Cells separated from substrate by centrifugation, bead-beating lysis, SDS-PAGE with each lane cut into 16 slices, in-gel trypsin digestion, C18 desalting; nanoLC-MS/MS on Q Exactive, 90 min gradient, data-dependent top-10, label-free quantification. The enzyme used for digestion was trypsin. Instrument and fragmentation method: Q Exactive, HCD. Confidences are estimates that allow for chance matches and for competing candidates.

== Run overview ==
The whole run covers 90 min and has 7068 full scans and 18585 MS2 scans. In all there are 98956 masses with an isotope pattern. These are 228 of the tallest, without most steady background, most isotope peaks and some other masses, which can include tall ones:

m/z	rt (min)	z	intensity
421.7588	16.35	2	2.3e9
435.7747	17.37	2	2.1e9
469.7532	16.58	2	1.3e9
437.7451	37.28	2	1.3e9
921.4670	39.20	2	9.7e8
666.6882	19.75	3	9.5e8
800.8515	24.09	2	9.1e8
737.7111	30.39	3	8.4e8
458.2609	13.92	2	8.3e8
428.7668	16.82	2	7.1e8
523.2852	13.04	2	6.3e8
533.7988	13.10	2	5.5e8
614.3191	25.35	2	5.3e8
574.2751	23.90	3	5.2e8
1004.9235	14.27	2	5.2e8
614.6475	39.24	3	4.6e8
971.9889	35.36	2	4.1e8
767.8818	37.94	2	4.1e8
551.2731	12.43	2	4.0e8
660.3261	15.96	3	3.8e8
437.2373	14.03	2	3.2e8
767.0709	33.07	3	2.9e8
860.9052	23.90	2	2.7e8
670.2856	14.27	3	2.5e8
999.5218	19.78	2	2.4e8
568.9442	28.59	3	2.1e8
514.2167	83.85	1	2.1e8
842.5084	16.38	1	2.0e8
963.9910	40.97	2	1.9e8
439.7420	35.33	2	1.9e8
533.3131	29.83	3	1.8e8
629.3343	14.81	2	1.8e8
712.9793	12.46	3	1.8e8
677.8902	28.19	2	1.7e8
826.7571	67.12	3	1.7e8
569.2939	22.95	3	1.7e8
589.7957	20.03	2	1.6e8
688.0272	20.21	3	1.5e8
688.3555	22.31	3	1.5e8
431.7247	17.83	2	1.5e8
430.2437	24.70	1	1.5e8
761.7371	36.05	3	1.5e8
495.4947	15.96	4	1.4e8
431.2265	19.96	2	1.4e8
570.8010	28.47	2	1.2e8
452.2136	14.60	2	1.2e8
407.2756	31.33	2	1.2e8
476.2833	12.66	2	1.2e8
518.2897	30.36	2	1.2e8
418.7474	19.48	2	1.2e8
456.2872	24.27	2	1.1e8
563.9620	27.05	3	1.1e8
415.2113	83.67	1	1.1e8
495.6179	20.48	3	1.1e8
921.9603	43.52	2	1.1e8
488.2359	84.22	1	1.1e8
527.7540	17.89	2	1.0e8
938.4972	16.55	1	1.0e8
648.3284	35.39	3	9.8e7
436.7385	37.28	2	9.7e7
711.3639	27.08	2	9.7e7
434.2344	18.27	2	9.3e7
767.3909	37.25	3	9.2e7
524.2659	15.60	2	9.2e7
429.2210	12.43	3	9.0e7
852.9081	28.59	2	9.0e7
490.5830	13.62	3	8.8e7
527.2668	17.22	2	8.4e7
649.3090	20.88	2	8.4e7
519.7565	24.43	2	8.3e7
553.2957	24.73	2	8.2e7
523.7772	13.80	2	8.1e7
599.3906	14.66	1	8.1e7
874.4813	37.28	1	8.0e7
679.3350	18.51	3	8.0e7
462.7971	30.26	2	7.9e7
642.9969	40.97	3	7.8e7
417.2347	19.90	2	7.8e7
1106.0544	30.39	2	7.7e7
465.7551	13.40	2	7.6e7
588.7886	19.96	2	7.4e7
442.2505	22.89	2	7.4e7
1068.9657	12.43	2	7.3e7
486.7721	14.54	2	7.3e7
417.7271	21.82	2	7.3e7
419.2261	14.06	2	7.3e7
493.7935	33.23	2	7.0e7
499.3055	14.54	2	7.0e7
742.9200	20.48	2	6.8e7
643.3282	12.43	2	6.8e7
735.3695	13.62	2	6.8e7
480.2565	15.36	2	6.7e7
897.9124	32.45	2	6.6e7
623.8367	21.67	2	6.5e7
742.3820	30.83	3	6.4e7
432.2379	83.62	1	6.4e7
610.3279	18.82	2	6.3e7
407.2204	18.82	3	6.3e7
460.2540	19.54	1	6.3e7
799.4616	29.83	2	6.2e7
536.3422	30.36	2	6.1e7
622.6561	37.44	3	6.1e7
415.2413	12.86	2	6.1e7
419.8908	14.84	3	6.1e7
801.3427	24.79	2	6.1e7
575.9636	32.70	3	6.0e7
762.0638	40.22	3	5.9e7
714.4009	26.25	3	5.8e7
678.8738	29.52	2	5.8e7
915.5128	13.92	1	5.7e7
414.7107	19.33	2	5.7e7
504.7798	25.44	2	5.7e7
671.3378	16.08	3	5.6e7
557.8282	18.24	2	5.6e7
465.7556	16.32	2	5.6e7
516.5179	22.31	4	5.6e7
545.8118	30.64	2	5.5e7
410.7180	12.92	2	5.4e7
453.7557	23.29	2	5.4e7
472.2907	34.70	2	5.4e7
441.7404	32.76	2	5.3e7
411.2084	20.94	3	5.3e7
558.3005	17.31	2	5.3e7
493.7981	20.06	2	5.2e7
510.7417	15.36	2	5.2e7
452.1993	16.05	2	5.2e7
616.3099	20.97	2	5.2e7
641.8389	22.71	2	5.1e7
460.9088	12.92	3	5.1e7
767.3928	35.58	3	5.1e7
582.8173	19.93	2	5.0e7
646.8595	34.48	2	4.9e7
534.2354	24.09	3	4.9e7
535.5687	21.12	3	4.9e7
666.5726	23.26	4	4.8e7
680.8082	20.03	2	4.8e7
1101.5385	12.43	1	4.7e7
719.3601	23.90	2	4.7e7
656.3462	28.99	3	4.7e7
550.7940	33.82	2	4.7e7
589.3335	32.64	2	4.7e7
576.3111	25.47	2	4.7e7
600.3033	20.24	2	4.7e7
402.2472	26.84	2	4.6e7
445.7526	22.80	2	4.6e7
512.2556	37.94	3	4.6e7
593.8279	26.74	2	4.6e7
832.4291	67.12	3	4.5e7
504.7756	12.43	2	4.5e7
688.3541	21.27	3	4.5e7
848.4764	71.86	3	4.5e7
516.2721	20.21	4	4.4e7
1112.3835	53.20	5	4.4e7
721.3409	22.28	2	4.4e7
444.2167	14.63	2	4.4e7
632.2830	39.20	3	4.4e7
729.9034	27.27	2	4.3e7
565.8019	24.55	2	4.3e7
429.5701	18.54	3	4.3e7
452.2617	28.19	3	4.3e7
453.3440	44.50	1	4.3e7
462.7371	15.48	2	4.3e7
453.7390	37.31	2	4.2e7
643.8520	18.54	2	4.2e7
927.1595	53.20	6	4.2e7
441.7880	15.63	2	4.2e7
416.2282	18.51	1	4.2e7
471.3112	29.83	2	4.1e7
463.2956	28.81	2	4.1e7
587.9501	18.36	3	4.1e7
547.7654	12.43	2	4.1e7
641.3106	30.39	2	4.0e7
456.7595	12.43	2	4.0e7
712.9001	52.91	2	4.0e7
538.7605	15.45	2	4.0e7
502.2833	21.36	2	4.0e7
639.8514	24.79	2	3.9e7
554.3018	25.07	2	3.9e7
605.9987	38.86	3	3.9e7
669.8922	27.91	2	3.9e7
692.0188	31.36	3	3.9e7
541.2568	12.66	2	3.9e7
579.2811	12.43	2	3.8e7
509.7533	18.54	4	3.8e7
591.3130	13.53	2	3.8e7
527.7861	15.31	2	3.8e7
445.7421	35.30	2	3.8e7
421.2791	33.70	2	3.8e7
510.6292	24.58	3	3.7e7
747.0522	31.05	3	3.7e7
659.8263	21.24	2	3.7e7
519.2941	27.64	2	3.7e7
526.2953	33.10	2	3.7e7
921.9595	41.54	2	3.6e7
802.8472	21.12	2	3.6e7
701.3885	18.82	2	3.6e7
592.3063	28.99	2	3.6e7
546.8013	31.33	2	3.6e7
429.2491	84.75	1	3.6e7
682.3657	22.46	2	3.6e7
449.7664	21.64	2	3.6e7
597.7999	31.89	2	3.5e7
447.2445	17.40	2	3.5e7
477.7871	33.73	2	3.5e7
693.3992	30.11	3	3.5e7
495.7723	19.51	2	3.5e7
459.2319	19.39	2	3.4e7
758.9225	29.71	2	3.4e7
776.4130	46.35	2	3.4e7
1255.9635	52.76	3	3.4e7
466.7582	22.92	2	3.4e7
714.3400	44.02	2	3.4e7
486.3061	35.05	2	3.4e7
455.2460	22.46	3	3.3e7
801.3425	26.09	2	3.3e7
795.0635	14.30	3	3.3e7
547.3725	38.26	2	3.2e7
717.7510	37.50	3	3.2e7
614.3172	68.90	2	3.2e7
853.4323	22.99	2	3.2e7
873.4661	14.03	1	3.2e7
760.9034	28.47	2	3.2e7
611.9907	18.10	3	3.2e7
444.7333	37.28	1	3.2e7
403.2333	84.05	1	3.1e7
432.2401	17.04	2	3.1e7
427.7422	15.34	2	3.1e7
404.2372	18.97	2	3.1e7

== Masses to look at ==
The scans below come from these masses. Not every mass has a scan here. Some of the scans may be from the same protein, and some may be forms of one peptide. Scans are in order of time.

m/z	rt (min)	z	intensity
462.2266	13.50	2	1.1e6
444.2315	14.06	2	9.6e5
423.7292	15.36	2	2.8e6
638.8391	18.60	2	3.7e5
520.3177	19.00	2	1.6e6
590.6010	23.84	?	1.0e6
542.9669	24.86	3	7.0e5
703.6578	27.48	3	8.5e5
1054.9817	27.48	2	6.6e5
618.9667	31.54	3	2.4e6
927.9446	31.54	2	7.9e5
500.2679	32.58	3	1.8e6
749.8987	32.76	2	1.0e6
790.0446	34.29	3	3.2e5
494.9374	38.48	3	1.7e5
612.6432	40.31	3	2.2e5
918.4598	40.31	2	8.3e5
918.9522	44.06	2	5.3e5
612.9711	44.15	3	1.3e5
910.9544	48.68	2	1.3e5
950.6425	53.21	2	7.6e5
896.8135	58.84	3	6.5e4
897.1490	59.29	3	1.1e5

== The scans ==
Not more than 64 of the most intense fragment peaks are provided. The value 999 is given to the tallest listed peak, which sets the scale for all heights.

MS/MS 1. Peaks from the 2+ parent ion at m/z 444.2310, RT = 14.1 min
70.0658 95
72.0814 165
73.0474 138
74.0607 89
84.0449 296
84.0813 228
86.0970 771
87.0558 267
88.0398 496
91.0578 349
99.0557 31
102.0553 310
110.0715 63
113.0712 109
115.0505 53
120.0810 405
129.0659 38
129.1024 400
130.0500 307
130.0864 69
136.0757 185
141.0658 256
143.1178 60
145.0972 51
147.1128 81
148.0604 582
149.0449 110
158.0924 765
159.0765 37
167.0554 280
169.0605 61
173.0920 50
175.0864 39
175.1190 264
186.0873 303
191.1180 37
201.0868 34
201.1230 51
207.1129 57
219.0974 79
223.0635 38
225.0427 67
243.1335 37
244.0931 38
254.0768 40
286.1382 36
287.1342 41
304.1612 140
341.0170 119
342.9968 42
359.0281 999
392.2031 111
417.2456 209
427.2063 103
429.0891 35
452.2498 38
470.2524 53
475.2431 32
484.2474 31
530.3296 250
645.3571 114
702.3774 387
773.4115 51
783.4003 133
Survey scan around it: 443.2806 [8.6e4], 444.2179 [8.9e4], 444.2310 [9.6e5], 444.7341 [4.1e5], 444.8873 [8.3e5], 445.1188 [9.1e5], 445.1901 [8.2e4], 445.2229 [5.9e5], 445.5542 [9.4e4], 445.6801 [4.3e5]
Candidates:
1) NAGDLIER (highly likely, 90%)
Source protein: Hydrogenase, Fe-only (Cthe_0430, A3DCI9, Acetivibrio thermocellus)
Ion assignments: 175.1190 -> y1, 304.1612 -> y2, 417.2456 -> y3, 530.3296 -> y4, 645.3571 -> y5, 702.3774 -> y6, 773.4115 -> y7, 186.0873 -> b2, 287.1342 -> y2-17, 169.0605 -> b2-17, 87.0558 -> a1, 158.0924 -> a2, 244.0931 -> int AGD, 286.1382 -> int GDL, 84.0449 -> immonium E-18, 86.0970 -> immonium L/I, 88.0398 -> immonium D, 102.0553 -> immonium E

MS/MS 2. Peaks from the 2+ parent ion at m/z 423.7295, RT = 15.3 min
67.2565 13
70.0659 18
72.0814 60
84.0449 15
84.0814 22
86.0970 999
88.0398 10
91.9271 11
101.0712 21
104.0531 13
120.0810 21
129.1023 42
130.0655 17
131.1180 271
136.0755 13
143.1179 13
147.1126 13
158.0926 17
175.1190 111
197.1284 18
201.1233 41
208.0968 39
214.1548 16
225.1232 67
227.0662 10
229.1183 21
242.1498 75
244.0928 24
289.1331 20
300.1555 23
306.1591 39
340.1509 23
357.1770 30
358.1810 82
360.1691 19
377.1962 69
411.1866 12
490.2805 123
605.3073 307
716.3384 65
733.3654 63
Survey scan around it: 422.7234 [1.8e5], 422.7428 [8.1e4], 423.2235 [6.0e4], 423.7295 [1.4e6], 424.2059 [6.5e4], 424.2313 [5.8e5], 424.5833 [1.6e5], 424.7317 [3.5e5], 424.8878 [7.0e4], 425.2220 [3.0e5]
Candidates:
1) LQDLAMR (almost certain, 99%)
Source protein: Hydrogenase, Fe-only (Cthe_0430, A3DCI9, Acetivibrio thermocellus)
Ion assignments: 175.1190 -> y1, 306.1591 -> y2, 377.1962 -> y3, 490.2805 -> y4, 605.3073 -> y5, 733.3654 -> y6, 242.1498 -> b2, 357.1770 -> b3, 158.0926 -> y1-17, 289.1331 -> y2-17, 360.1691 -> y3-17, 716.3384 -> y6-17, 358.1810 -> y6-18^2+, 225.1232 -> b2-17, 340.1509 -> b3-17, 214.1548 -> a2, 201.1233 -> int DL-28, 229.1183 -> int DL, 244.0928 -> int QD, 300.1555 -> int DLA, 84.0449 -> immonium Q-17, 86.0970 -> immonium L/I, 88.0398 -> immonium D, 101.0712 -> immonium Q, 104.0531 -> immonium M

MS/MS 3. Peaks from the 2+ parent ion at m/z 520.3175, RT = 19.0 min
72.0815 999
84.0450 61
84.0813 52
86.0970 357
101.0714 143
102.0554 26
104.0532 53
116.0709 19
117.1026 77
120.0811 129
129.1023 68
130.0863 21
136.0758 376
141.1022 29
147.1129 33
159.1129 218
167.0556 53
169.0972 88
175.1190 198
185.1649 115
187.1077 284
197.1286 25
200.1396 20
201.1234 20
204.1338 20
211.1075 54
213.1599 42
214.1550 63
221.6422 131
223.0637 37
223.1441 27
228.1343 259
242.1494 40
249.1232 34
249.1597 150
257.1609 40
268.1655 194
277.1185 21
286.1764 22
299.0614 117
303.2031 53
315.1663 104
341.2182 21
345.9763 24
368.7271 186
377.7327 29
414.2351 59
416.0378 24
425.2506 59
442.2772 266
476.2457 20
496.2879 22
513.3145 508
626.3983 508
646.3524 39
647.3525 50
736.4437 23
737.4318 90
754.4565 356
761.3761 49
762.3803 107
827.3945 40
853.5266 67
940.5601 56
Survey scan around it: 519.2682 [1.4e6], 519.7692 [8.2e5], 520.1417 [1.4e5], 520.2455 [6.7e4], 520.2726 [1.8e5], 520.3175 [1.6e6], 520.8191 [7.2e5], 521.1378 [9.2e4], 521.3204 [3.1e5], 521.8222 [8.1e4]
Candidates:
1) VSVQIAPAVR (almost certain, 99%)
Source protein: Hydrogenase, Fe-only (Cthe_0430, A3DCI9, Acetivibrio thermocellus)
Ion assignments: 175.1190 -> y1, 442.2772 -> y4, 513.3145 -> y5, 257.1609 -> y5^2+, 626.3983 -> y6, 754.4565 -> y7, 377.7327 -> y7^2+, 853.5266 -> y8, 940.5601 -> y9, 187.1077 -> b2, 286.1764 -> b3, 414.2351 -> b4, 425.2506 -> y4-17, 496.2879 -> y5-17, 737.4318 -> y7-17, 169.0972 -> b2-18, 268.1655 -> b3-18, 159.1129 -> a2, 200.1396 -> int VQ-28, 214.1550 -> int QI-28, 228.1343 -> int VQ, 242.1494 -> int QI, 315.1663 -> int SVQ, 341.2182 -> int VQI, 72.0815 -> immonium V, 84.0450 -> immonium Q-17, 86.0970 -> immonium L/I, 101.0714 -> immonium Q

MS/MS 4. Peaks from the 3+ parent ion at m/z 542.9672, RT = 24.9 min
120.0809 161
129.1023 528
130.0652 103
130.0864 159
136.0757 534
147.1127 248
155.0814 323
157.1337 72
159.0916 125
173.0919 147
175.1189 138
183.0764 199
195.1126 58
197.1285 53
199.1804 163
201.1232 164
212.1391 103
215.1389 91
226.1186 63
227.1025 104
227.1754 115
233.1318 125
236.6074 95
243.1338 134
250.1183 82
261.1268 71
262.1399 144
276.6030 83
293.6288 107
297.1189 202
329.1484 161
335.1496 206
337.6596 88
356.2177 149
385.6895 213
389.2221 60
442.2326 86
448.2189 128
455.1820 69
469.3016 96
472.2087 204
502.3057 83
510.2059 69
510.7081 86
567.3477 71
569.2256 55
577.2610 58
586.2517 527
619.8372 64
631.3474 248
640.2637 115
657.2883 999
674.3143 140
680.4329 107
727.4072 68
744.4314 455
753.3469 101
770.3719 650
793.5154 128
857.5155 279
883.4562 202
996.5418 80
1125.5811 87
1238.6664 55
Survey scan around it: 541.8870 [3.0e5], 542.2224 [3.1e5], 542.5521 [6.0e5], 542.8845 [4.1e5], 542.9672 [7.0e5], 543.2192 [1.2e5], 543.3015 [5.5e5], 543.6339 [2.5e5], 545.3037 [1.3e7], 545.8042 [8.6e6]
Candidates:
1) KM(ox)ILELLLANHC(cam)R (almost certain, 99%)
Source protein: Hydrogenase, Fe-only (Cthe_0430, A3DCI9, Acetivibrio thermocellus)
Ion assignments: 175.1189 -> y1, 335.1496 -> y2, 472.2087 -> y3, 236.6074 -> y3^2+, 586.2517 -> y4, 293.6288 -> y4^2+, 657.2883 -> y5, 329.1484 -> y5^2+, 770.3719 -> y6, 385.6895 -> y6^2+, 883.4562 -> y7, 442.2326 -> y7^2+, 996.5418 -> y8, 1125.5811 -> y9, 1238.6664 -> y10, 619.8372 -> y10^2+, 389.2221 -> b3, 195.1126 -> b3^2+, 502.3057 -> b4, 631.3474 -> b5, 744.4314 -> b6, 857.5155 -> b7, 455.1820 -> y3-17, 569.2256 -> y4-17, 640.2637 -> y5-17, 753.3469 -> y6-17, 212.1391 -> b2-64, 567.3477 -> b5-64, 680.4329 -> b6-64, 727.4072 -> b6-17, 793.5154 -> b7-64, 199.1804 -> int IL-28, 215.1389 -> int LE-28, 227.1754 -> int IL, 233.1318 -> int M(ox)I-28, 243.1338 -> int LE, 261.1268 -> int M(ox)I, 356.2177 -> int ILE, 469.3016 -> int ILEL

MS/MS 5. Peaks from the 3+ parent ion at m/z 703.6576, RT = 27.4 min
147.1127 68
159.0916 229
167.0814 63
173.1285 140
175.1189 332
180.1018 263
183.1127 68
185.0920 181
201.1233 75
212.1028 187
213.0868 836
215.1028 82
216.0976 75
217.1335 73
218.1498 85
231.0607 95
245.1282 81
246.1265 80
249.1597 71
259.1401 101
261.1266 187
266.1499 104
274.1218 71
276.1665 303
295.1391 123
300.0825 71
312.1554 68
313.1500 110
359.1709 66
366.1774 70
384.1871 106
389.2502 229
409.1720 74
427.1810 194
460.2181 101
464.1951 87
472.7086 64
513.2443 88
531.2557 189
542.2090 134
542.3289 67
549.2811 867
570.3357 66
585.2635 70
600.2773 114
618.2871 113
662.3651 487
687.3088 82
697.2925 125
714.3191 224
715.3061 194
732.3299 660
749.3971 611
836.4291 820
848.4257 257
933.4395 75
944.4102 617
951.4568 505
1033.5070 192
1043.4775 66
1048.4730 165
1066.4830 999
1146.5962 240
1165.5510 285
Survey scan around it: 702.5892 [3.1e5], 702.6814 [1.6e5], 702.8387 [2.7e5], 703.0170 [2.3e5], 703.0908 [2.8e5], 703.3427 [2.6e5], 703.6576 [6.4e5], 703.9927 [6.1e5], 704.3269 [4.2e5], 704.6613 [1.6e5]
Candidates:
1) FPNTASNPDVDDSSLC(cam)ITR (highly likely, 95%)
Source protein: Hydrogenase, Fe-only (Cthe_0430, A3DCI9, Acetivibrio thermocellus)
Ion assignments: 175.1189 -> y1, 276.1665 -> y2, 389.2502 -> y3, 549.2811 -> y4, 662.3651 -> y5, 749.3971 -> y6, 836.4291 -> y7, 951.4568 -> y8, 1066.4830 -> y9, 1165.5510 -> y10, 245.1282 -> b2, 359.1709 -> b3, 460.2181 -> b4, 531.2557 -> b5, 618.2871 -> b6, 732.3299 -> b7, 944.4102 -> b9, 1043.4775 -> b10, 259.1401 -> y2-17, 933.4395 -> y8-18, 1048.4730 -> y9-18, 513.2443 -> b5-18, 600.2773 -> b6-18, 714.3191 -> b7-18, 715.3061 -> b7-17, 217.1335 -> a2, 173.1285 -> int SL-28, 183.1127 -> int SL-18, 185.0920 -> int PD-28, 201.1233 -> int SL, 212.1028 -> int PN, 213.0868 -> int PD, 215.1028 -> int DV, 216.0976 -> int NT, 231.0607 -> int DD, 246.1265 -> int LC(cam)-28, 274.1218 -> int LC(cam), 295.1391 -> int PNT-18, 312.1554 -> int PDV, 313.1500 -> int PNT, 384.1871 -> int PNTA, 427.1810 -> int PDVD, 542.2090 -> int PDVDD, 585.2635 -> int PNTASN

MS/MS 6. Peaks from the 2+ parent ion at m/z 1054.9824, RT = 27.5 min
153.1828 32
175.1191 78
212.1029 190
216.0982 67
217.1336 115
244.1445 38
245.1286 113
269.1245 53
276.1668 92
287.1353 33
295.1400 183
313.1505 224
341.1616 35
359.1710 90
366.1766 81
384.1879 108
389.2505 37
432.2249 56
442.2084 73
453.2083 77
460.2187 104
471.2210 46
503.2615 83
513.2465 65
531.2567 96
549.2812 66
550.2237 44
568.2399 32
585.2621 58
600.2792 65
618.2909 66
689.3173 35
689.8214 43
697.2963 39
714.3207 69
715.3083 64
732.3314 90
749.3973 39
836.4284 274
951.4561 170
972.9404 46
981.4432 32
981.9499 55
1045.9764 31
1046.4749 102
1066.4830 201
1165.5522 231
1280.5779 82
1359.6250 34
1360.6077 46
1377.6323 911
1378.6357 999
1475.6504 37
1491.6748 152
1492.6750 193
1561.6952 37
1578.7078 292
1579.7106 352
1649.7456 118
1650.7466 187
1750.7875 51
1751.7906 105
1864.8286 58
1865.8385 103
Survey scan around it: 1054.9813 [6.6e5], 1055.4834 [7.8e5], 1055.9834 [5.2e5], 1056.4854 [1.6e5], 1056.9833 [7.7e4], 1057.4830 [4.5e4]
The same neutral mass as scan 5, in a different charge state and at about the same time. Shared peaks include that scan's y2, y3, y4, y6, y7, y8, y9 and y10.
Candidates:
1) FPNTASNPDVDDSSLC(cam)ITR (almost certain, 99%)
Source protein: Hydrogenase, Fe-only (Cthe_0430, A3DCI9, Acetivibrio thermocellus)
Ion assignments: 175.1191 -> y1, 276.1668 -> y2, 389.2505 -> y3, 549.2812 -> y4, 749.3973 -> y6, 836.4284 -> y7, 951.4561 -> y8, 1066.4830 -> y9, 1165.5522 -> y10, 1280.5779 -> y11, 1377.6323 -> y12, 689.3173 -> y12^2+, 1491.6748 -> y13, 1578.7078 -> y14, 1649.7456 -> y15, 1750.7875 -> y16, 1864.8286 -> y17, 981.4432 -> y18^2+, 245.1286 -> b2, 359.1710 -> b3, 460.2187 -> b4, 531.2567 -> b5, 618.2909 -> b6, 732.3314 -> b7, 1359.6250 -> y12-18, 1360.6077 -> y12-17, 972.9404 -> y18-17^2+, 341.1616 -> b3-18, 442.2084 -> b4-18, 513.2465 -> b5-18, 600.2792 -> b6-18, 714.3207 -> b7-18, 715.3083 -> b7-17, 217.1336 -> a2, 432.2249 -> a4, 503.2615 -> a5, 1045.9764 -> precursor-18^2+, 1046.4749 -> precursor-17^2+, 212.1029 -> int PN, 216.0982 -> int NT, 269.1245 -> int NTA-18, 287.1353 -> int NTA, 295.1400 -> int PNT-18, 313.1505 -> int PNT, 384.1879 -> int PNTA, 471.2210 -> int PNTAS, 585.2621 -> int PNTASN, 689.8214 -> y12^2+ isotope, 981.9499 -> y18^2+ isotope, 1378.6357 -> y12 isotope, 1492.6750 -> y13 isotope, 1579.7106 -> y14 isotope, 1650.7466 -> y15 isotope, 1751.7906 -> y16 isotope, 1865.8385 -> y17 isotope

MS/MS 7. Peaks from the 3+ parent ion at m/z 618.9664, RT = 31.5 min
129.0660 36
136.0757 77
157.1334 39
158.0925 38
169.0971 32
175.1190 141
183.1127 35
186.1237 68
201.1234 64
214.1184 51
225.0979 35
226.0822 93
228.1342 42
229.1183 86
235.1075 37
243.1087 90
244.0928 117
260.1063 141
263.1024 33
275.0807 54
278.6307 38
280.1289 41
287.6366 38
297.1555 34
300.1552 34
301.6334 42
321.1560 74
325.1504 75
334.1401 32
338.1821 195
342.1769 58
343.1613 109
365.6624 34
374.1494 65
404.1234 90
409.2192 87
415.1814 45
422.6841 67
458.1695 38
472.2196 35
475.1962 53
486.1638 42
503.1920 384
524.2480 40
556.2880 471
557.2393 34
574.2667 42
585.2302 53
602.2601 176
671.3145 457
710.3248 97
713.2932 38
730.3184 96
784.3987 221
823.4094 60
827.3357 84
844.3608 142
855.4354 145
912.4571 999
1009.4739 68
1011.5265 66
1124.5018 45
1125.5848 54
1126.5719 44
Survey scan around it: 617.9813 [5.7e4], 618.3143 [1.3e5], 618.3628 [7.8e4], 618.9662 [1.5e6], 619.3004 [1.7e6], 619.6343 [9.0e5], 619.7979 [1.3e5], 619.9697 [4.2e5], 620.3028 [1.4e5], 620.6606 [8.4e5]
Candidates:
1) VC(cam)NEVQNVGAIDFAYR (almost certain, 99%)
Source protein: Hydrogenase, Fe-only (Cthe_0430, A3DCI9, Acetivibrio thermocellus)
Ion assignments: 175.1190 -> y1, 338.1821 -> y2, 409.2192 -> y3, 556.2880 -> y4, 671.3145 -> y5, 784.3987 -> y6, 855.4354 -> y7, 912.4571 -> y8, 1011.5265 -> y9, 260.1063 -> b2, 374.1494 -> b3, 503.1920 -> b4, 602.2601 -> b5, 730.3184 -> b6, 844.3608 -> b7, 158.0925 -> y1-17, 321.1560 -> y2-17, 486.1638 -> b4-17, 585.2302 -> b5-17, 713.2932 -> b6-17, 827.3357 -> b7-17, 475.1962 -> a4, 574.2667 -> a5, 129.0660 -> int GA, 186.1237 -> int NV-28, 214.1184 -> int NV, 226.0822 -> int NE-18, 228.1342 -> int VQ, 235.1075 -> int AY, 243.1087 -> int QN, 244.0928 -> int NE, 263.1024 -> int DF, 275.0807 -> int C(cam)N, 300.1552 -> int AID, 325.1504 -> int NEV-18, 334.1401 -> int DFA, 342.1769 -> int VQN, 343.1613 -> int NEV, 404.1234 -> int C(cam)NE, 136.0757 -> immonium Y
Probably co-isolated: LDGELWADYR, 2+, precursor 619.30. Ions: 229.1183 -> b2, 415.1814 -> b4, 524.2480 -> y4, 710.3248 -> y5, 823.4094 -> y6, 1009.4739 -> y8, 1124.5018 -> y9

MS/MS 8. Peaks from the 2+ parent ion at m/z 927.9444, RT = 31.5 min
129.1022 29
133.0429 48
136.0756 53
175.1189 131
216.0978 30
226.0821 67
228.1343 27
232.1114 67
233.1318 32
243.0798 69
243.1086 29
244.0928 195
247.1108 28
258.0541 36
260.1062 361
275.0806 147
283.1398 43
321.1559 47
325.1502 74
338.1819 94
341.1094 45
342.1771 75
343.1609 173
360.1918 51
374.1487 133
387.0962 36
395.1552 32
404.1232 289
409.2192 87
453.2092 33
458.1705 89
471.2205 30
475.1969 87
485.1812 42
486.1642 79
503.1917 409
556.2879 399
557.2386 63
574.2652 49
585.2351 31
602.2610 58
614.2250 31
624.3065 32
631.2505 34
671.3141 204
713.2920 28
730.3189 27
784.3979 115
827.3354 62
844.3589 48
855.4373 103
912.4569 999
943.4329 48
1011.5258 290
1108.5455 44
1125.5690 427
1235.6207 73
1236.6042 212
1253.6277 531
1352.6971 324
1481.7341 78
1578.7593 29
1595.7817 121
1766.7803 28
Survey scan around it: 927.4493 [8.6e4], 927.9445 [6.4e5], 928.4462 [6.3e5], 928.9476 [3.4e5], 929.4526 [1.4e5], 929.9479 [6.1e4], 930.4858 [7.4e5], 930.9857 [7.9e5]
Same neutral mass as scan 7, in a different charge state and at about the same time. Shared peaks include scan 7's y2, y3, y4, y5, y6, y7, y8 and y9.
Candidates:
1) VC(cam)NEVQNVGAIDFAYR (almost certain, 99%)
Source protein: Hydrogenase, Fe-only (Cthe_0430, A3DCI9, Acetivibrio thermocellus)
Ion assignments: 175.1189 -> y1, 338.1819 -> y2, 409.2192 -> y3, 556.2879 -> y4, 671.3141 -> y5, 784.3979 -> y6, 855.4373 -> y7, 912.4569 -> y8, 1011.5258 -> y9, 1125.5690 -> y10, 1253.6277 -> y11, 1352.6971 -> y12, 1481.7341 -> y13, 1595.7817 -> y14, 260.1062 -> b2, 374.1487 -> b3, 503.1917 -> b4, 602.2610 -> b5, 730.3189 -> b6, 844.3589 -> b7, 943.4329 -> b8, 321.1559 -> y2-17, 1108.5455 -> y10-17, 1235.6207 -> y11-18, 1236.6042 -> y11-17, 1578.7593 -> y14-17, 485.1812 -> b4-18, 486.1642 -> b4-17, 585.2351 -> b5-17, 713.2920 -> b6-17, 827.3354 -> b7-17, 232.1114 -> a2, 475.1969 -> a4, 574.2652 -> a5, 216.0978 -> int NE-28, 226.0821 -> int NE-18, 228.1343 -> int VQ, 243.1086 -> int QN, 244.0928 -> int NE, 275.0806 -> int C(cam)N, 325.1502 -> int NEV-18, 342.1771 -> int VQN, 343.1609 -> int NEV, 404.1232 -> int C(cam)NE, 471.2205 -> int NEVQ, 133.0429 -> immonium C(cam), 136.0756 -> immonium Y

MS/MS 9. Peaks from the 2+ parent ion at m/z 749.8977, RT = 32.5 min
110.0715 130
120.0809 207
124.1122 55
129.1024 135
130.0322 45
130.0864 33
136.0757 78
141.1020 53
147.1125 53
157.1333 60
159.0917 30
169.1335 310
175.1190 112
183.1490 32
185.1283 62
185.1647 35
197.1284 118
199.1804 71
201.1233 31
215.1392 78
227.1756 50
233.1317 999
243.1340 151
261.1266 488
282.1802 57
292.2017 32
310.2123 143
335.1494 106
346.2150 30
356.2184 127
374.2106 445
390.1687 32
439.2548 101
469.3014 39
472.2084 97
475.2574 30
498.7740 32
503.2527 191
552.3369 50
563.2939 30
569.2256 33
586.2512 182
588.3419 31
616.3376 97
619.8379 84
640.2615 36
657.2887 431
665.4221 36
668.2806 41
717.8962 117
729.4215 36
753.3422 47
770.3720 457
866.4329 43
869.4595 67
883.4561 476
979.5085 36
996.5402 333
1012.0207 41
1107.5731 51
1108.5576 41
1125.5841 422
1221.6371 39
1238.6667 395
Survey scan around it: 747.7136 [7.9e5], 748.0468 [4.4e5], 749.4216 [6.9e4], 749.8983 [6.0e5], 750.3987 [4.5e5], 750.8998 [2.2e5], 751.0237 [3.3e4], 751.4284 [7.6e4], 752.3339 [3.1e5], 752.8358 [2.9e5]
Against scan 4, this peptide measures about 128.10 Da lighter. Recurring here: that scan's y4, y5, y6, y7, y8, y9, y10 and y10^2+. Moved by the same mass: scan 4's b3 to 261.1266 (b2 here), b4 to 374.2106 (b3 here), b5 to 503.2527 (b4 here), b6 to 616.3376 (b5 here), b7 to 729.4215 (b6 here).
Candidates:
1) M(ox)ILELLLANHC(cam)R (almost certain, 99%)
Source protein: Hydrogenase, Fe-only (Cthe_0430, A3DCI9, Acetivibrio thermocellus)
Ion assignments: 175.1190 -> y1, 335.1494 -> y2, 472.2084 -> y3, 586.2512 -> y4, 657.2887 -> y5, 770.3720 -> y6, 883.4561 -> y7, 996.5402 -> y8, 498.7740 -> y8^2+, 1125.5841 -> y9, 563.2939 -> y9^2+, 1238.6667 -> y10, 619.8379 -> y10^2+, 261.1266 -> b2, 374.2106 -> b3, 503.2527 -> b4, 616.3376 -> b5, 729.4215 -> b6, 569.2256 -> y4-17, 640.2615 -> y5-17, 753.3422 -> y6-17, 866.4329 -> y7-17, 979.5085 -> y8-17, 1107.5731 -> y9-18, 1108.5576 -> y9-17, 1221.6371 -> y10-17, 197.1284 -> b2-64, 310.2123 -> b3-64, 439.2548 -> b4-64, 552.3369 -> b5-64, 665.4221 -> b6-64, 233.1317 -> a2, 346.2150 -> a3, 475.2574 -> a4, 588.3419 -> a5, 717.8962 -> precursor-64^2+, 157.1333 -> int LA-28, 185.1283 -> int LA, 199.1804 -> int IL-28, 215.1392 -> int LE-28, 227.1756 -> int IL, 243.1340 -> int LE, 356.2184 -> int ILE, 469.3014 -> int ILEL, 110.0715 -> immonium H

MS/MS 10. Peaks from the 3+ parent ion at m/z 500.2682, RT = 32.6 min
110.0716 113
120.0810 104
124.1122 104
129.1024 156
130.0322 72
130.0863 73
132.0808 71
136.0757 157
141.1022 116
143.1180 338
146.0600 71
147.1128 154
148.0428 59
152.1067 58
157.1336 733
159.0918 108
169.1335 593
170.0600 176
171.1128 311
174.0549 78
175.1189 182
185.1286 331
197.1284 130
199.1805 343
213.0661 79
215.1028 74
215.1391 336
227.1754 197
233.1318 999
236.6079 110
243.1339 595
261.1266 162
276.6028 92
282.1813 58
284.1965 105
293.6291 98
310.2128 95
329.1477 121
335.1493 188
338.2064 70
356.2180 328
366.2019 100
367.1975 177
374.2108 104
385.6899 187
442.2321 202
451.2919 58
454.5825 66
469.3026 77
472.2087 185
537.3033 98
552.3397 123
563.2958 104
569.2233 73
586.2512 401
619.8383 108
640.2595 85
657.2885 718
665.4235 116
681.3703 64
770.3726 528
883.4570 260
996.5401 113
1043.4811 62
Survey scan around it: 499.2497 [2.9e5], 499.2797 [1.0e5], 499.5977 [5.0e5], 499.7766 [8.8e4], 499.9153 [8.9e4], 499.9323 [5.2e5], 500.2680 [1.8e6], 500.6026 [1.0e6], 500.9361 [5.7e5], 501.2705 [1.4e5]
Same neutral mass as scan 9, at another charge and at about the same time. Shared peaks include that scan's y3, y4, y5, y6, y7, y8, y9^2+ and y10^2+.
Candidates:
1) M(ox)ILELLLANHC(cam)R (almost certain, 99%)
Source protein: Hydrogenase, Fe-only (Cthe_0430, A3DCI9, Acetivibrio thermocellus)
Ion assignments: 175.1189 -> y1, 335.1493 -> y2, 472.2087 -> y3, 236.6079 -> y3^2+, 586.2512 -> y4, 293.6291 -> y4^2+, 657.2885 -> y5, 329.1477 -> y5^2+, 770.3726 -> y6, 385.6899 -> y6^2+, 883.4570 -> y7, 442.2321 -> y7^2+, 996.5401 -> y8, 563.2958 -> y9^2+, 619.8383 -> y10^2+, 261.1266 -> b2, 374.2108 -> b3, 569.2233 -> y4-17, 640.2595 -> y5-17, 197.1284 -> b2-64, 310.2128 -> b3-64, 552.3397 -> b5-64, 665.4235 -> b6-64, 233.1318 -> a2, 157.1336 -> int LA-28, 185.1286 -> int LA, 199.1805 -> int IL-28, 215.1391 -> int LE-28, 227.1754 -> int IL, 243.1339 -> int LE, 338.2064 -> int ILE-18, 356.2180 -> int ILE, 469.3026 -> int ILEL, 110.0716 -> immonium H

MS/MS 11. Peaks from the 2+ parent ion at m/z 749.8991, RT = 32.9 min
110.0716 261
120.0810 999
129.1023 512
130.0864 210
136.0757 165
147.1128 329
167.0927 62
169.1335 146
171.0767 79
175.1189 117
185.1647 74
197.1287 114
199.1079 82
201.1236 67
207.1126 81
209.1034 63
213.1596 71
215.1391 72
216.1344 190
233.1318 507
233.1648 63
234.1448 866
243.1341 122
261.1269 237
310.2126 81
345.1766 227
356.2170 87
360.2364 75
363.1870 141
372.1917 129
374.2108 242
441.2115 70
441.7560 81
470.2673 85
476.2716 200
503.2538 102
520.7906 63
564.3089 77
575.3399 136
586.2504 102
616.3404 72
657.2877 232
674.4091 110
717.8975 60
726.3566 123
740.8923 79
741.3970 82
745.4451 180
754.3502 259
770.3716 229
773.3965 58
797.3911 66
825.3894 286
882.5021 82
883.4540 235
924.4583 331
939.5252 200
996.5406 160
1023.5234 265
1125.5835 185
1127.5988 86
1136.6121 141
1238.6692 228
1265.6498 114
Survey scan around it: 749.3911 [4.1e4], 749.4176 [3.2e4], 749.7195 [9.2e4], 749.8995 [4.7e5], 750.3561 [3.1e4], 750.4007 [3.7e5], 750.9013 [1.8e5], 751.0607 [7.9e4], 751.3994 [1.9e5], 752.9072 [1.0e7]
The same neutral mass as scan 10, at another charge and at about the same time. The peaks in common include that scan's b2, b3, y1, y4, y5, y6, y7 and y8.
Candidates:
1) M(ox)ILELLLANHC(cam)R (almost certain, 99%)
Source protein: Hydrogenase, Fe-only (Cthe_0430, A3DCI9, Acetivibrio thermocellus)
Ion assignments: 175.1189 -> y1, 586.2504 -> y4, 657.2877 -> y5, 770.3716 -> y6, 883.4540 -> y7, 996.5406 -> y8, 1125.5835 -> y9, 1238.6692 -> y10, 261.1269 -> b2, 374.2108 -> b3, 503.2538 -> b4, 616.3404 -> b5, 197.1287 -> b2-64, 310.2126 -> b3-64, 233.1318 -> a2, 717.8975 -> precursor-64^2+, 740.8923 -> precursor-18^2+, 356.2170 -> int ILE, 110.0716 -> immonium H, 741.3970 -> precursor-18^2+ isotope

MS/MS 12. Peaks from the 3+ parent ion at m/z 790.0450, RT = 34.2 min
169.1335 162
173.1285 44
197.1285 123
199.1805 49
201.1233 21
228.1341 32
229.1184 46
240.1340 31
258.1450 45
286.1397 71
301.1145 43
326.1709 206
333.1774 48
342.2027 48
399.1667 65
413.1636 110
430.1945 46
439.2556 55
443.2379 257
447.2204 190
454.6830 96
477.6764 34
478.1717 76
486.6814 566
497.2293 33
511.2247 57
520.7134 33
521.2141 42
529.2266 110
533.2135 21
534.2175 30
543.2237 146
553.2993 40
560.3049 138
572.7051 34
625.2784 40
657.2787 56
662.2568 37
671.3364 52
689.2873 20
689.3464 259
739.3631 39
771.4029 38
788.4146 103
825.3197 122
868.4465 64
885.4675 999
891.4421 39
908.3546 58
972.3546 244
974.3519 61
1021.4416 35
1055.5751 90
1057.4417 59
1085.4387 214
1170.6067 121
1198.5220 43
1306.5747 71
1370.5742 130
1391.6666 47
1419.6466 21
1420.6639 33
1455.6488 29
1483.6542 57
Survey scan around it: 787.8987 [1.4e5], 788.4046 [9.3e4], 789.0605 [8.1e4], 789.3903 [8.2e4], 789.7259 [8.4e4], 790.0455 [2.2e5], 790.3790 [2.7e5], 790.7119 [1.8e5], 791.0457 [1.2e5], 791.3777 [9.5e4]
Candidates:
1) M(ox)DNREYM(ox)LIDGIPVEINGEK (almost certain, 99%)
Source protein: Hydrogenase, Fe-only (Cthe_0430, A3DCI9, Acetivibrio thermocellus)
Ion assignments: 333.1774 -> y3, 447.2204 -> y4, 560.3049 -> y5, 689.3464 -> y6, 788.4146 -> y7, 885.4675 -> y8, 443.2379 -> y8^2+, 1055.5751 -> y10, 1170.6067 -> y11, 533.2135 -> b4, 662.2568 -> b5, 825.3197 -> b6, 413.1636 -> b6^2+, 972.3546 -> b7, 486.6814 -> b7^2+, 1085.4387 -> b8, 543.2237 -> b8^2+, 1198.5220 -> b9, 657.2787 -> b10^2+, 1370.5742 -> b11, 1483.6542 -> b12, 258.1450 -> y2-18, 430.1945 -> y4-17, 671.3364 -> y6-18, 868.4465 -> y8-17, 908.3546 -> b7-64, 477.6764 -> b7-18^2+, 478.1717 -> b7-17^2+, 1021.4416 -> b8-64, 534.2175 -> b8-18^2+, 1306.5747 -> b11-64, 1057.4417 -> a8, 169.1335 -> int PV-28, 197.1285 -> int PV, 201.1233 -> int ID-28, 228.1341 -> int IN, 229.1184 -> int ID, 286.1397 -> int IDG, 301.1145 -> int NGE, 326.1709 -> int PVE, 342.2027 -> int LID, 439.2556 -> int IPVE, 553.2993 -> int PVEIN

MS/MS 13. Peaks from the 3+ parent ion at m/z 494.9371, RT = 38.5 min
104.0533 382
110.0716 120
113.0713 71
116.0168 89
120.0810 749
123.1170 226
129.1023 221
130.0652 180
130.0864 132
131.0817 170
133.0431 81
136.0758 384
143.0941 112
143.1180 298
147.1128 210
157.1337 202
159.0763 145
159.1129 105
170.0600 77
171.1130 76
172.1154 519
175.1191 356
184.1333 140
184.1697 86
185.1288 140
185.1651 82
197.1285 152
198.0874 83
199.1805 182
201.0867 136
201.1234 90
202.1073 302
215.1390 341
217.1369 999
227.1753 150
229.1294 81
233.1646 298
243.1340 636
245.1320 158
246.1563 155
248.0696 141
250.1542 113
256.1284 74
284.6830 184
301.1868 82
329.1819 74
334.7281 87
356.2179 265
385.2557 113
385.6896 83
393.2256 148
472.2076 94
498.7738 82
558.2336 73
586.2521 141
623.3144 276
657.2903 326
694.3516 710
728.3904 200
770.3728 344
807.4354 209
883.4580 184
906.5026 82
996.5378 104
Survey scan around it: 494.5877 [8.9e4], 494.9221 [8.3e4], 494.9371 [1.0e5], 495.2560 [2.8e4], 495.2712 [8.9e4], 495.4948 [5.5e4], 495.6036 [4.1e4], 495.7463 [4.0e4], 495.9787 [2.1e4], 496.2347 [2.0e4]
Against scan 9, this peptide measures about 15.99 Da lighter. The peaks in common include that scan's y1, y3, y4, y5, y6, y7, y8 and y8^2+. Moved by the same mass: scan 9's b2 to 245.1320.
Candidates:
1) MILELLLANHC(cam)R (almost certain, 99%)
Source protein: Hydrogenase, Fe-only (Cthe_0430, A3DCI9, Acetivibrio thermocellus)
Ion assignments: 175.1191 -> y1, 472.2076 -> y3, 586.2521 -> y4, 657.2903 -> y5, 770.3728 -> y6, 385.6896 -> y6^2+, 883.4580 -> y7, 996.5378 -> y8, 498.7738 -> y8^2+, 245.1320 -> b2, 217.1369 -> a2, 356.2179 -> int ILE, 104.0533 -> immonium M, 110.0716 -> immonium H, 133.0431 -> immonium C(cam)

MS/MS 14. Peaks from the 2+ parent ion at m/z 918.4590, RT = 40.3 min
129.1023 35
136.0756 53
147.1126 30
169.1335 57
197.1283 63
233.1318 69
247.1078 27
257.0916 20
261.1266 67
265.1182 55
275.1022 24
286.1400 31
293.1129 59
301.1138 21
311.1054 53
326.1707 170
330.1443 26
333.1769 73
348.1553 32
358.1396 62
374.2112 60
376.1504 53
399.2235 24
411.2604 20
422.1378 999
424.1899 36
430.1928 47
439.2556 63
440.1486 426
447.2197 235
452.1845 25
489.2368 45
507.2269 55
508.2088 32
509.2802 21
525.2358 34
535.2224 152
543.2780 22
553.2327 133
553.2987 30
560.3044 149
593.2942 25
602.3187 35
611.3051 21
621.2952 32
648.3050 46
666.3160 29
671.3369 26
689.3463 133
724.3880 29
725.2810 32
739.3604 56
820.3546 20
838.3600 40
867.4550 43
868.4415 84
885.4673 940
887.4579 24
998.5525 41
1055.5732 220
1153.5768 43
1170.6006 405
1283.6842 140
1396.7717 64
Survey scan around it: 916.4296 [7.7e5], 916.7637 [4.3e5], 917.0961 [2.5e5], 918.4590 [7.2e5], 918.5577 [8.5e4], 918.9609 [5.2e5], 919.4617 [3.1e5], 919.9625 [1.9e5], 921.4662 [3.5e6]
Against scan 12, this peptide measures about 532.21 Da lighter. The peaks in common include scan 12's y3, y4, y5, y6, y8, y10 and y11. Moved by the same mass: that scan's b6 to 293.1129 (b2 here), b7 to 440.1486 (b3 here), b8 to 553.2327 (b4 here), b9 to 666.3160 (b5 here), b11 to 838.3600 (b7 here).
Candidates:
1) EYM(ox)LIDGIPVEINGEK (almost certain, 99%)
Source protein: Hydrogenase, Fe-only (Cthe_0430, A3DCI9, Acetivibrio thermocellus)
Ion assignments: 147.1126 -> y1, 333.1769 -> y3, 447.2197 -> y4, 560.3044 -> y5, 689.3463 -> y6, 885.4673 -> y8, 998.5525 -> y9, 1055.5732 -> y10, 1170.6006 -> y11, 1283.6842 -> y12, 1396.7717 -> y13, 293.1129 -> b2, 440.1486 -> b3, 553.2327 -> b4, 666.3160 -> b5, 838.3600 -> b7, 129.1023 -> y1-18, 430.1928 -> y4-17, 543.2780 -> y5-17, 671.3369 -> y6-18, 867.4550 -> y8-18, 868.4415 -> y8-17, 1153.5768 -> y11-17, 275.1022 -> b2-18, 376.1504 -> b3-64, 422.1378 -> b3-18, 489.2368 -> b4-64, 535.2224 -> b4-18, 602.3187 -> b5-64, 648.3050 -> b5-18, 820.3546 -> b7-18, 265.1182 -> a2, 525.2358 -> a4, 169.1335 -> int PV-28, 197.1283 -> int PV, 233.1318 -> int M(ox)L-28, 261.1266 -> int M(ox)L, 286.1400 -> int IDG, 301.1138 -> int NGE, 311.1054 -> int YM(ox), 326.1707 -> int PVE, 374.2112 -> int M(ox)LI, 399.2235 -> int LIDG, 424.1899 -> int YM(ox)L, 439.2556 -> int IPVE, 553.2987 -> int PVEIN, 136.0756 -> immonium Y

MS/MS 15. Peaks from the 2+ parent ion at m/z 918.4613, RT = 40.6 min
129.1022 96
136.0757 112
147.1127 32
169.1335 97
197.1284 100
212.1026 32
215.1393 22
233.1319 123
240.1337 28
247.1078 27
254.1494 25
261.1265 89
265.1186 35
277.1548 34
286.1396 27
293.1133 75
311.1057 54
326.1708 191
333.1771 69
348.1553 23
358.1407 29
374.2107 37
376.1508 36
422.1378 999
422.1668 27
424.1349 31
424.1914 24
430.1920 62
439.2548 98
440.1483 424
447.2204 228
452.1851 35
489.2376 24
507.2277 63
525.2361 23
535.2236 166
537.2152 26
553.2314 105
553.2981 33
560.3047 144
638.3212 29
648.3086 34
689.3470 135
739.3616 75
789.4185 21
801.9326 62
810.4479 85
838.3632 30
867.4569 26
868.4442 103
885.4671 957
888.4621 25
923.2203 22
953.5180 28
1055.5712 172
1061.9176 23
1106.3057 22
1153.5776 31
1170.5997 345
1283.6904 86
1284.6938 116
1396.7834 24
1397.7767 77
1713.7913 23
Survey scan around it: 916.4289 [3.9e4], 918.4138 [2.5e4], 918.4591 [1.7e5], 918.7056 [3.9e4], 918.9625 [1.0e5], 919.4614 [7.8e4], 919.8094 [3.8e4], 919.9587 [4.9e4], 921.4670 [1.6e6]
The same precursor as scan 14 and at about the same time. The peaks in common include scan 14's y3, y4, y5, y6, y8, y10, y11 and y12.
Candidates:
1) EYM(ox)LIDGIPVEINGEK (almost certain, 99%)
Source protein: Hydrogenase, Fe-only (Cthe_0430, A3DCI9, Acetivibrio thermocellus)
Ion assignments: 147.1127 -> y1, 333.1771 -> y3, 447.2204 -> y4, 560.3047 -> y5, 689.3470 -> y6, 885.4671 -> y8, 1055.5712 -> y10, 1170.5997 -> y11, 1283.6904 -> y12, 293.1133 -> b2, 440.1483 -> b3, 553.2314 -> b4, 838.3632 -> b7, 129.1022 -> y1-18, 430.1920 -> y4-17, 867.4569 -> y8-18, 868.4442 -> y8-17, 1153.5776 -> y11-17, 376.1508 -> b3-64, 422.1378 -> b3-18, 489.2376 -> b4-64, 535.2236 -> b4-18, 648.3086 -> b5-18, 265.1186 -> a2, 525.2361 -> a4, 169.1335 -> int PV-28, 197.1284 -> int PV, 233.1319 -> int M(ox)L-28, 261.1265 -> int M(ox)L, 286.1396 -> int IDG, 311.1057 -> int YM(ox), 326.1708 -> int PVE, 374.2107 -> int M(ox)LI, 424.1914 -> int YM(ox)L, 439.2548 -> int IPVE, 553.2981 -> int PVEIN, 136.0757 -> immonium Y, 1284.6938 -> y12 isotope

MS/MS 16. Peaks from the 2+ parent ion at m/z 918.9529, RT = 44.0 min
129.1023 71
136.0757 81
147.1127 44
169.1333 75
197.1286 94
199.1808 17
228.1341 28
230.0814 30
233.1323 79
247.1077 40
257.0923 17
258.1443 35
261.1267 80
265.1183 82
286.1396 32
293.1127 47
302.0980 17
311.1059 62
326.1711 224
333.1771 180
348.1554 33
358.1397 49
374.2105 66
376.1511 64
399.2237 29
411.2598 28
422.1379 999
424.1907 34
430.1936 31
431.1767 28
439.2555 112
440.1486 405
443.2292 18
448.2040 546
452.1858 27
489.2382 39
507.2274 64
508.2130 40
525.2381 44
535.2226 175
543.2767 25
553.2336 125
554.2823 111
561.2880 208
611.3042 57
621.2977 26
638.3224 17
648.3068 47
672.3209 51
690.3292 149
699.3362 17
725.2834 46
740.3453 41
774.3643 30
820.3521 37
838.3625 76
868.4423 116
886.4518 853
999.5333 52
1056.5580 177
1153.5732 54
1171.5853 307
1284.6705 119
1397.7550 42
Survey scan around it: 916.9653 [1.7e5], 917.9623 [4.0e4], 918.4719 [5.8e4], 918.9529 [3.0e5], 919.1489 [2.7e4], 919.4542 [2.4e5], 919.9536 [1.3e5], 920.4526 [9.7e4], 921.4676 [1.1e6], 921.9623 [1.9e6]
Against scan 15, the neutral mass is about 0.98 Da heavier. Recurring here: that scan's b2, b3, b4, b7, y1 and y3. Moved by the same mass: scan 15's y4 to 448.2040, y5 to 561.2880, y6 to 690.3292, y8 to 886.4518, y10 to 1056.5580.
Candidates:
1) EYM(ox)LIDGIPVEIN(deam)GEK (almost certain, 99%)
Source protein: Hydrogenase, Fe-only (Cthe_0430, A3DCI9, Acetivibrio thermocellus)
Ion assignments: 147.1127 -> y1, 333.1771 -> y3, 448.2040 -> y4, 561.2880 -> y5, 690.3292 -> y6, 886.4518 -> y8, 999.5333 -> y9, 1056.5580 -> y10, 1171.5853 -> y11, 1284.6705 -> y12, 1397.7550 -> y13, 293.1127 -> b2, 440.1486 -> b3, 553.2336 -> b4, 838.3625 -> b7, 129.1023 -> y1-18, 258.1443 -> y2-18, 430.1936 -> y4-18, 431.1767 -> y4-17, 543.2767 -> y5-18, 672.3209 -> y6-18, 868.4423 -> y8-18, 1153.5732 -> y11-18, 376.1511 -> b3-64, 422.1379 -> b3-18, 489.2382 -> b4-64, 535.2226 -> b4-18, 648.3068 -> b5-18, 774.3643 -> b7-64, 820.3521 -> b7-18, 265.1183 -> a2, 525.2381 -> a4, 169.1333 -> int PV-28, 197.1286 -> int PV, 233.1323 -> int M(ox)L-28, 261.1267 -> int M(ox)L, 286.1396 -> int IDG, 302.0980 -> int N(deam)GE, 311.1059 -> int YM(ox), 326.1711 -> int PVE, 374.2105 -> int M(ox)LI, 399.2237 -> int LIDG, 424.1907 -> int YM(ox)L, 439.2555 -> int IPVE, 554.2823 -> int PVEIN(deam), 611.3042 -> int PVEIN(deam)G, 136.0757 -> immonium Y

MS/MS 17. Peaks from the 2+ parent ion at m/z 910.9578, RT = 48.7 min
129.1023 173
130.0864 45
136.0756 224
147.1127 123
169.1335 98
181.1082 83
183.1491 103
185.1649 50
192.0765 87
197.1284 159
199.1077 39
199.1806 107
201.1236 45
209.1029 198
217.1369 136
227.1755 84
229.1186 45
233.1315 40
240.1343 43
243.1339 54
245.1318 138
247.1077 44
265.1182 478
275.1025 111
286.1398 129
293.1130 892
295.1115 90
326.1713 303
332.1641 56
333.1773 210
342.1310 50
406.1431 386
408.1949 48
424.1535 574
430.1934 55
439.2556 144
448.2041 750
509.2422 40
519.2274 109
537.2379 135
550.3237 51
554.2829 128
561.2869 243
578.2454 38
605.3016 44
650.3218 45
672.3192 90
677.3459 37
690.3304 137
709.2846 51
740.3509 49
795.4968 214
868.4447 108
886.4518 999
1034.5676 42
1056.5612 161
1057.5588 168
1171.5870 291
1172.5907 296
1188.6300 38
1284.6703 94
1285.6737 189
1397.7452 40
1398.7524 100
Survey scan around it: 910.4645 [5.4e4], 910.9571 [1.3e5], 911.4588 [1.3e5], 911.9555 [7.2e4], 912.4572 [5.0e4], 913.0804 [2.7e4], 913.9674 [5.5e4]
Compared with scan 16, the neutral mass is about 15.99 Da lighter. Recurring here: scan 16's y4, y5, y6, y8, y10, y11, y12 and y13. Shifted by that mass: that scan's b3 to 424.1535, b4 to 537.2379.
Candidates:
1) EYMLIDGIPVEIN(deam)GEK (almost certain, 99%)
Source protein: Hydrogenase, Fe-only (Cthe_0430, A3DCI9, Acetivibrio thermocellus)
Ion assignments: 147.1127 -> y1, 333.1773 -> y3, 448.2041 -> y4, 561.2869 -> y5, 690.3304 -> y6, 886.4518 -> y8, 1056.5612 -> y10, 1171.5870 -> y11, 1284.6703 -> y12, 1397.7452 -> y13, 293.1130 -> b2, 424.1535 -> b3, 537.2379 -> b4, 650.3218 -> b5, 129.1023 -> y1-18, 130.0864 -> y1-17, 430.1934 -> y4-18, 672.3192 -> y6-18, 868.4447 -> y8-18, 275.1025 -> b2-18, 406.1431 -> b3-18, 519.2274 -> b4-18, 265.1182 -> a2, 509.2422 -> a4, 169.1335 -> int PV-28, 197.1284 -> int PV, 199.1806 -> int LI-28, 201.1236 -> int ID-28, 217.1369 -> int ML-28, 227.1755 -> int LI, 229.1186 -> int ID, 243.1339 -> int EI, 245.1318 -> int ML, 286.1398 -> int IDG, 295.1115 -> int YM, 326.1713 -> int PVE, 408.1949 -> int YML, 439.2556 -> int IPVE, 554.2829 -> int PVEIN(deam), 136.0756 -> immonium Y, 1057.5588 -> y10 isotope, 1172.5907 -> y11 isotope

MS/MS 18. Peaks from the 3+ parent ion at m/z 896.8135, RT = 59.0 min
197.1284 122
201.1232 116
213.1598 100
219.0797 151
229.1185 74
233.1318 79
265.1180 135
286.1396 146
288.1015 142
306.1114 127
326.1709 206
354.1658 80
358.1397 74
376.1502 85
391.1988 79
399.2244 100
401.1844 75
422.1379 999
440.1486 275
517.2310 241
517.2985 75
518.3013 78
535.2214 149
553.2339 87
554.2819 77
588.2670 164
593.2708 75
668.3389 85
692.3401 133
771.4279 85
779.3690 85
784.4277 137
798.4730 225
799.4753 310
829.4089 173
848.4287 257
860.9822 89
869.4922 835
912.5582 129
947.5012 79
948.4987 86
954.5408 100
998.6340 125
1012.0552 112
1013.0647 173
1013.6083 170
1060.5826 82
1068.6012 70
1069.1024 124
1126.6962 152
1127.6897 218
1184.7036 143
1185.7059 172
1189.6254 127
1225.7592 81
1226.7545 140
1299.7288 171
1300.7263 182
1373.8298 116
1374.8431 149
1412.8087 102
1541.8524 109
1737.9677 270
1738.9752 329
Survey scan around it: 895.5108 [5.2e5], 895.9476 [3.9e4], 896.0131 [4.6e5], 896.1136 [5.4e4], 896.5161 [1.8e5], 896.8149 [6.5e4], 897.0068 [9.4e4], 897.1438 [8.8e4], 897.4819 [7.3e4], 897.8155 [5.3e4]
Compared with scan 16, this peptide measures about 851.53 Da heavier. Recurring here: scan 16's b3 and b4. Shifted by that mass: scan 16's y1 to 998.6340 (y8 here), y3 to 1184.7036 (y10 here), y4 to 1299.7288 (y11 here), y5 to 1412.8087 (y12 here), y6 to 1541.8524 (y13 here).
Candidates:
1) EYM(ox)LIDGIPVEIN(deam)GEKNLLELIR (almost certain, 99%)
Source protein: Hydrogenase, Fe-only (Cthe_0430, A3DCI9, Acetivibrio thermocellus)
Ion assignments: 998.6340 -> y8, 1127.6897 -> y9, 1184.7036 -> y10, 1299.7288 -> y11, 1412.8087 -> y12, 1541.8524 -> y13, 771.4279 -> y13^2+, 1737.9677 -> y15, 869.4922 -> y15^2+, 954.5408 -> y17^2+, 1012.0552 -> y18^2+, 1068.6012 -> y19^2+, 440.1486 -> b3, 553.2339 -> b4, 860.9822 -> y15-17^2+, 376.1502 -> b3-64, 422.1379 -> b3-18, 535.2214 -> b4-18, 265.1180 -> a2, 286.1396 -> int IDG, 326.1709 -> int PVE, 399.2244 -> int LIDG, 554.2819 -> int PVEIN(deam), 1069.1024 -> y19^2+ isotope, 1185.7059 -> y10 isotope, 1300.7263 -> y11 isotope, 1738.9752 -> y15 isotope

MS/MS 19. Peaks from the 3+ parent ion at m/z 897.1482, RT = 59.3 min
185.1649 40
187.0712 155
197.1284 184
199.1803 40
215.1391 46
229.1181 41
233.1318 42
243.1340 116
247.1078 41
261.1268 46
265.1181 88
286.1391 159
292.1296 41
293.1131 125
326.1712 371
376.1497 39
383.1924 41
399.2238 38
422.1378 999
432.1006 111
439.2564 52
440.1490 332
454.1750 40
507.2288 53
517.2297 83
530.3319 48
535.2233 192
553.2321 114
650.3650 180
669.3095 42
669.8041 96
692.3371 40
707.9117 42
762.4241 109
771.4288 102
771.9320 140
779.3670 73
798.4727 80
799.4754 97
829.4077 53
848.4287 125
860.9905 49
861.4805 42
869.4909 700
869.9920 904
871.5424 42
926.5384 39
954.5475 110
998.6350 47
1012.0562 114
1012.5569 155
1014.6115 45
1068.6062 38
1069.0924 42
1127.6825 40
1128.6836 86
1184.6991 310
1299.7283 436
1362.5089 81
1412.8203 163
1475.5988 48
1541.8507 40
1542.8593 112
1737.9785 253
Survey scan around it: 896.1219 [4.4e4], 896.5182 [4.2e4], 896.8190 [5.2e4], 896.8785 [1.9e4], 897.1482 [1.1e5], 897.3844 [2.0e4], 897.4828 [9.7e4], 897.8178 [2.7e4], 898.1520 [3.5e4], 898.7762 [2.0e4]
Candidates:
1) EYM(ox)LIDGIPVEIN(deam)GEKNLLELIR via the M+1 peak (highly likely, 90%)
Source protein: Hydrogenase, Fe-only (Cthe_0430, A3DCI9, Acetivibrio thermocellus)
Ion assignments: 530.3319 -> y4, 998.6350 -> y8, 1127.6825 -> y9, 1184.6991 -> y10, 1299.7283 -> y11, 650.3650 -> y11^2+, 1412.8203 -> y12, 1541.8507 -> y13, 771.4288 -> y13^2+, 1737.9785 -> y15, 869.4909 -> y15^2+, 954.5475 -> y17^2+, 1012.0562 -> y18^2+, 1068.6062 -> y19^2+, 293.1131 -> b2, 440.1490 -> b3, 553.2321 -> b4, 762.4241 -> y13-18^2+, 376.1497 -> b3-64, 422.1378 -> b3-18, 535.2233 -> b4-18, 265.1181 -> a2, 187.0712 -> int GE, 197.1284 -> int PV, 215.1391 -> int EI-28, 229.1181 -> int ID, 233.1318 -> int M(ox)L-28, 243.1340 -> int EI, 261.1268 -> int M(ox)L, 286.1391 -> int IDG, 326.1712 -> int PVE, 383.1924 -> int DGIP, 399.2238 -> int LIDG, 439.2564 -> int IPVE, 771.9320 -> y13^2+ isotope, 869.9920 -> y15^2+ isotope, 1012.5569 -> y18^2+ isotope, 1128.6836 -> y9 isotope, 1542.8593 -> y13 isotope

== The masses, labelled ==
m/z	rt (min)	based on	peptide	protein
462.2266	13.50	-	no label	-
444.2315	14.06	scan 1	NAGDLIER	Hydrogenase, Fe-only (A3DCI9)
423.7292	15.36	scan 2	LQDLAMR	Hydrogenase, Fe-only (A3DCI9)
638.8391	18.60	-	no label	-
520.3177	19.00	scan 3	VSVQIAPAVR	Hydrogenase, Fe-only (A3DCI9)
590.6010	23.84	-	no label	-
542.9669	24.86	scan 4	KM(ox)ILELLLANHC(cam)R	Hydrogenase, Fe-only (A3DCI9)
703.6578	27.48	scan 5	FPNTASNPDVDDSSLC(cam)ITR	Hydrogenase, Fe-only (A3DCI9)
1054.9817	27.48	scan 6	FPNTASNPDVDDSSLC(cam)ITR	Hydrogenase, Fe-only (A3DCI9)
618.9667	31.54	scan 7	VC(cam)NEVQNVGAIDFAYR	Hydrogenase, Fe-only (A3DCI9)
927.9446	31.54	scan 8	VC(cam)NEVQNVGAIDFAYR	Hydrogenase, Fe-only (A3DCI9)
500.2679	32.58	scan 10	M(ox)ILELLLANHC(cam)R	Hydrogenase, Fe-only (A3DCI9)
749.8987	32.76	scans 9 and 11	M(ox)ILELLLANHC(cam)R	Hydrogenase, Fe-only (A3DCI9)
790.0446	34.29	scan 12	M(ox)DNREYM(ox)LIDGIPVEINGEK	Hydrogenase, Fe-only (A3DCI9)
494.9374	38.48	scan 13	MILELLLANHC(cam)R	Hydrogenase, Fe-only (A3DCI9)
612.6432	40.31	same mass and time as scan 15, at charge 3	EYM(ox)LIDGIPVEINGEK	Hydrogenase, Fe-only (A3DCI9)
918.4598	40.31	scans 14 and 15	EYM(ox)LIDGIPVEINGEK	Hydrogenase, Fe-only (A3DCI9)
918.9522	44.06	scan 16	EYM(ox)LIDGIPVEIN(deam)GEK	Hydrogenase, Fe-only (A3DCI9)
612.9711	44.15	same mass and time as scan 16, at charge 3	EYM(ox)LIDGIPVEIN(deam)GEK	Hydrogenase, Fe-only (A3DCI9)
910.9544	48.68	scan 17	EYMLIDGIPVEIN(deam)GEK	Hydrogenase, Fe-only (A3DCI9)
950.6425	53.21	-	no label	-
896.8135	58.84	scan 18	EYM(ox)LIDGIPVEIN(deam)GEKNLLELIR	Hydrogenase, Fe-only (A3DCI9)
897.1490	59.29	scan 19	EYM(ox)LIDGIPVEIN(deam)GEKNLLELIR via the M+1 peak	Hydrogenase, Fe-only (A3DCI9)

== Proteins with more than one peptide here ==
- Scans 1, 2, 3, 4, 5, 6, 7, 8, 9, 10, 11, 12, 13, 14, 15, 16, 17, 18 and 19: 10 peptides of Hydrogenase, Fe-only (Cthe_0430, A3DCI9, Acetivibrio thermocellus). These scans cover residues 1-27, 86-98, 111-117, 125-143, 157-172, 226-235 and 474-481 of its 566 residues.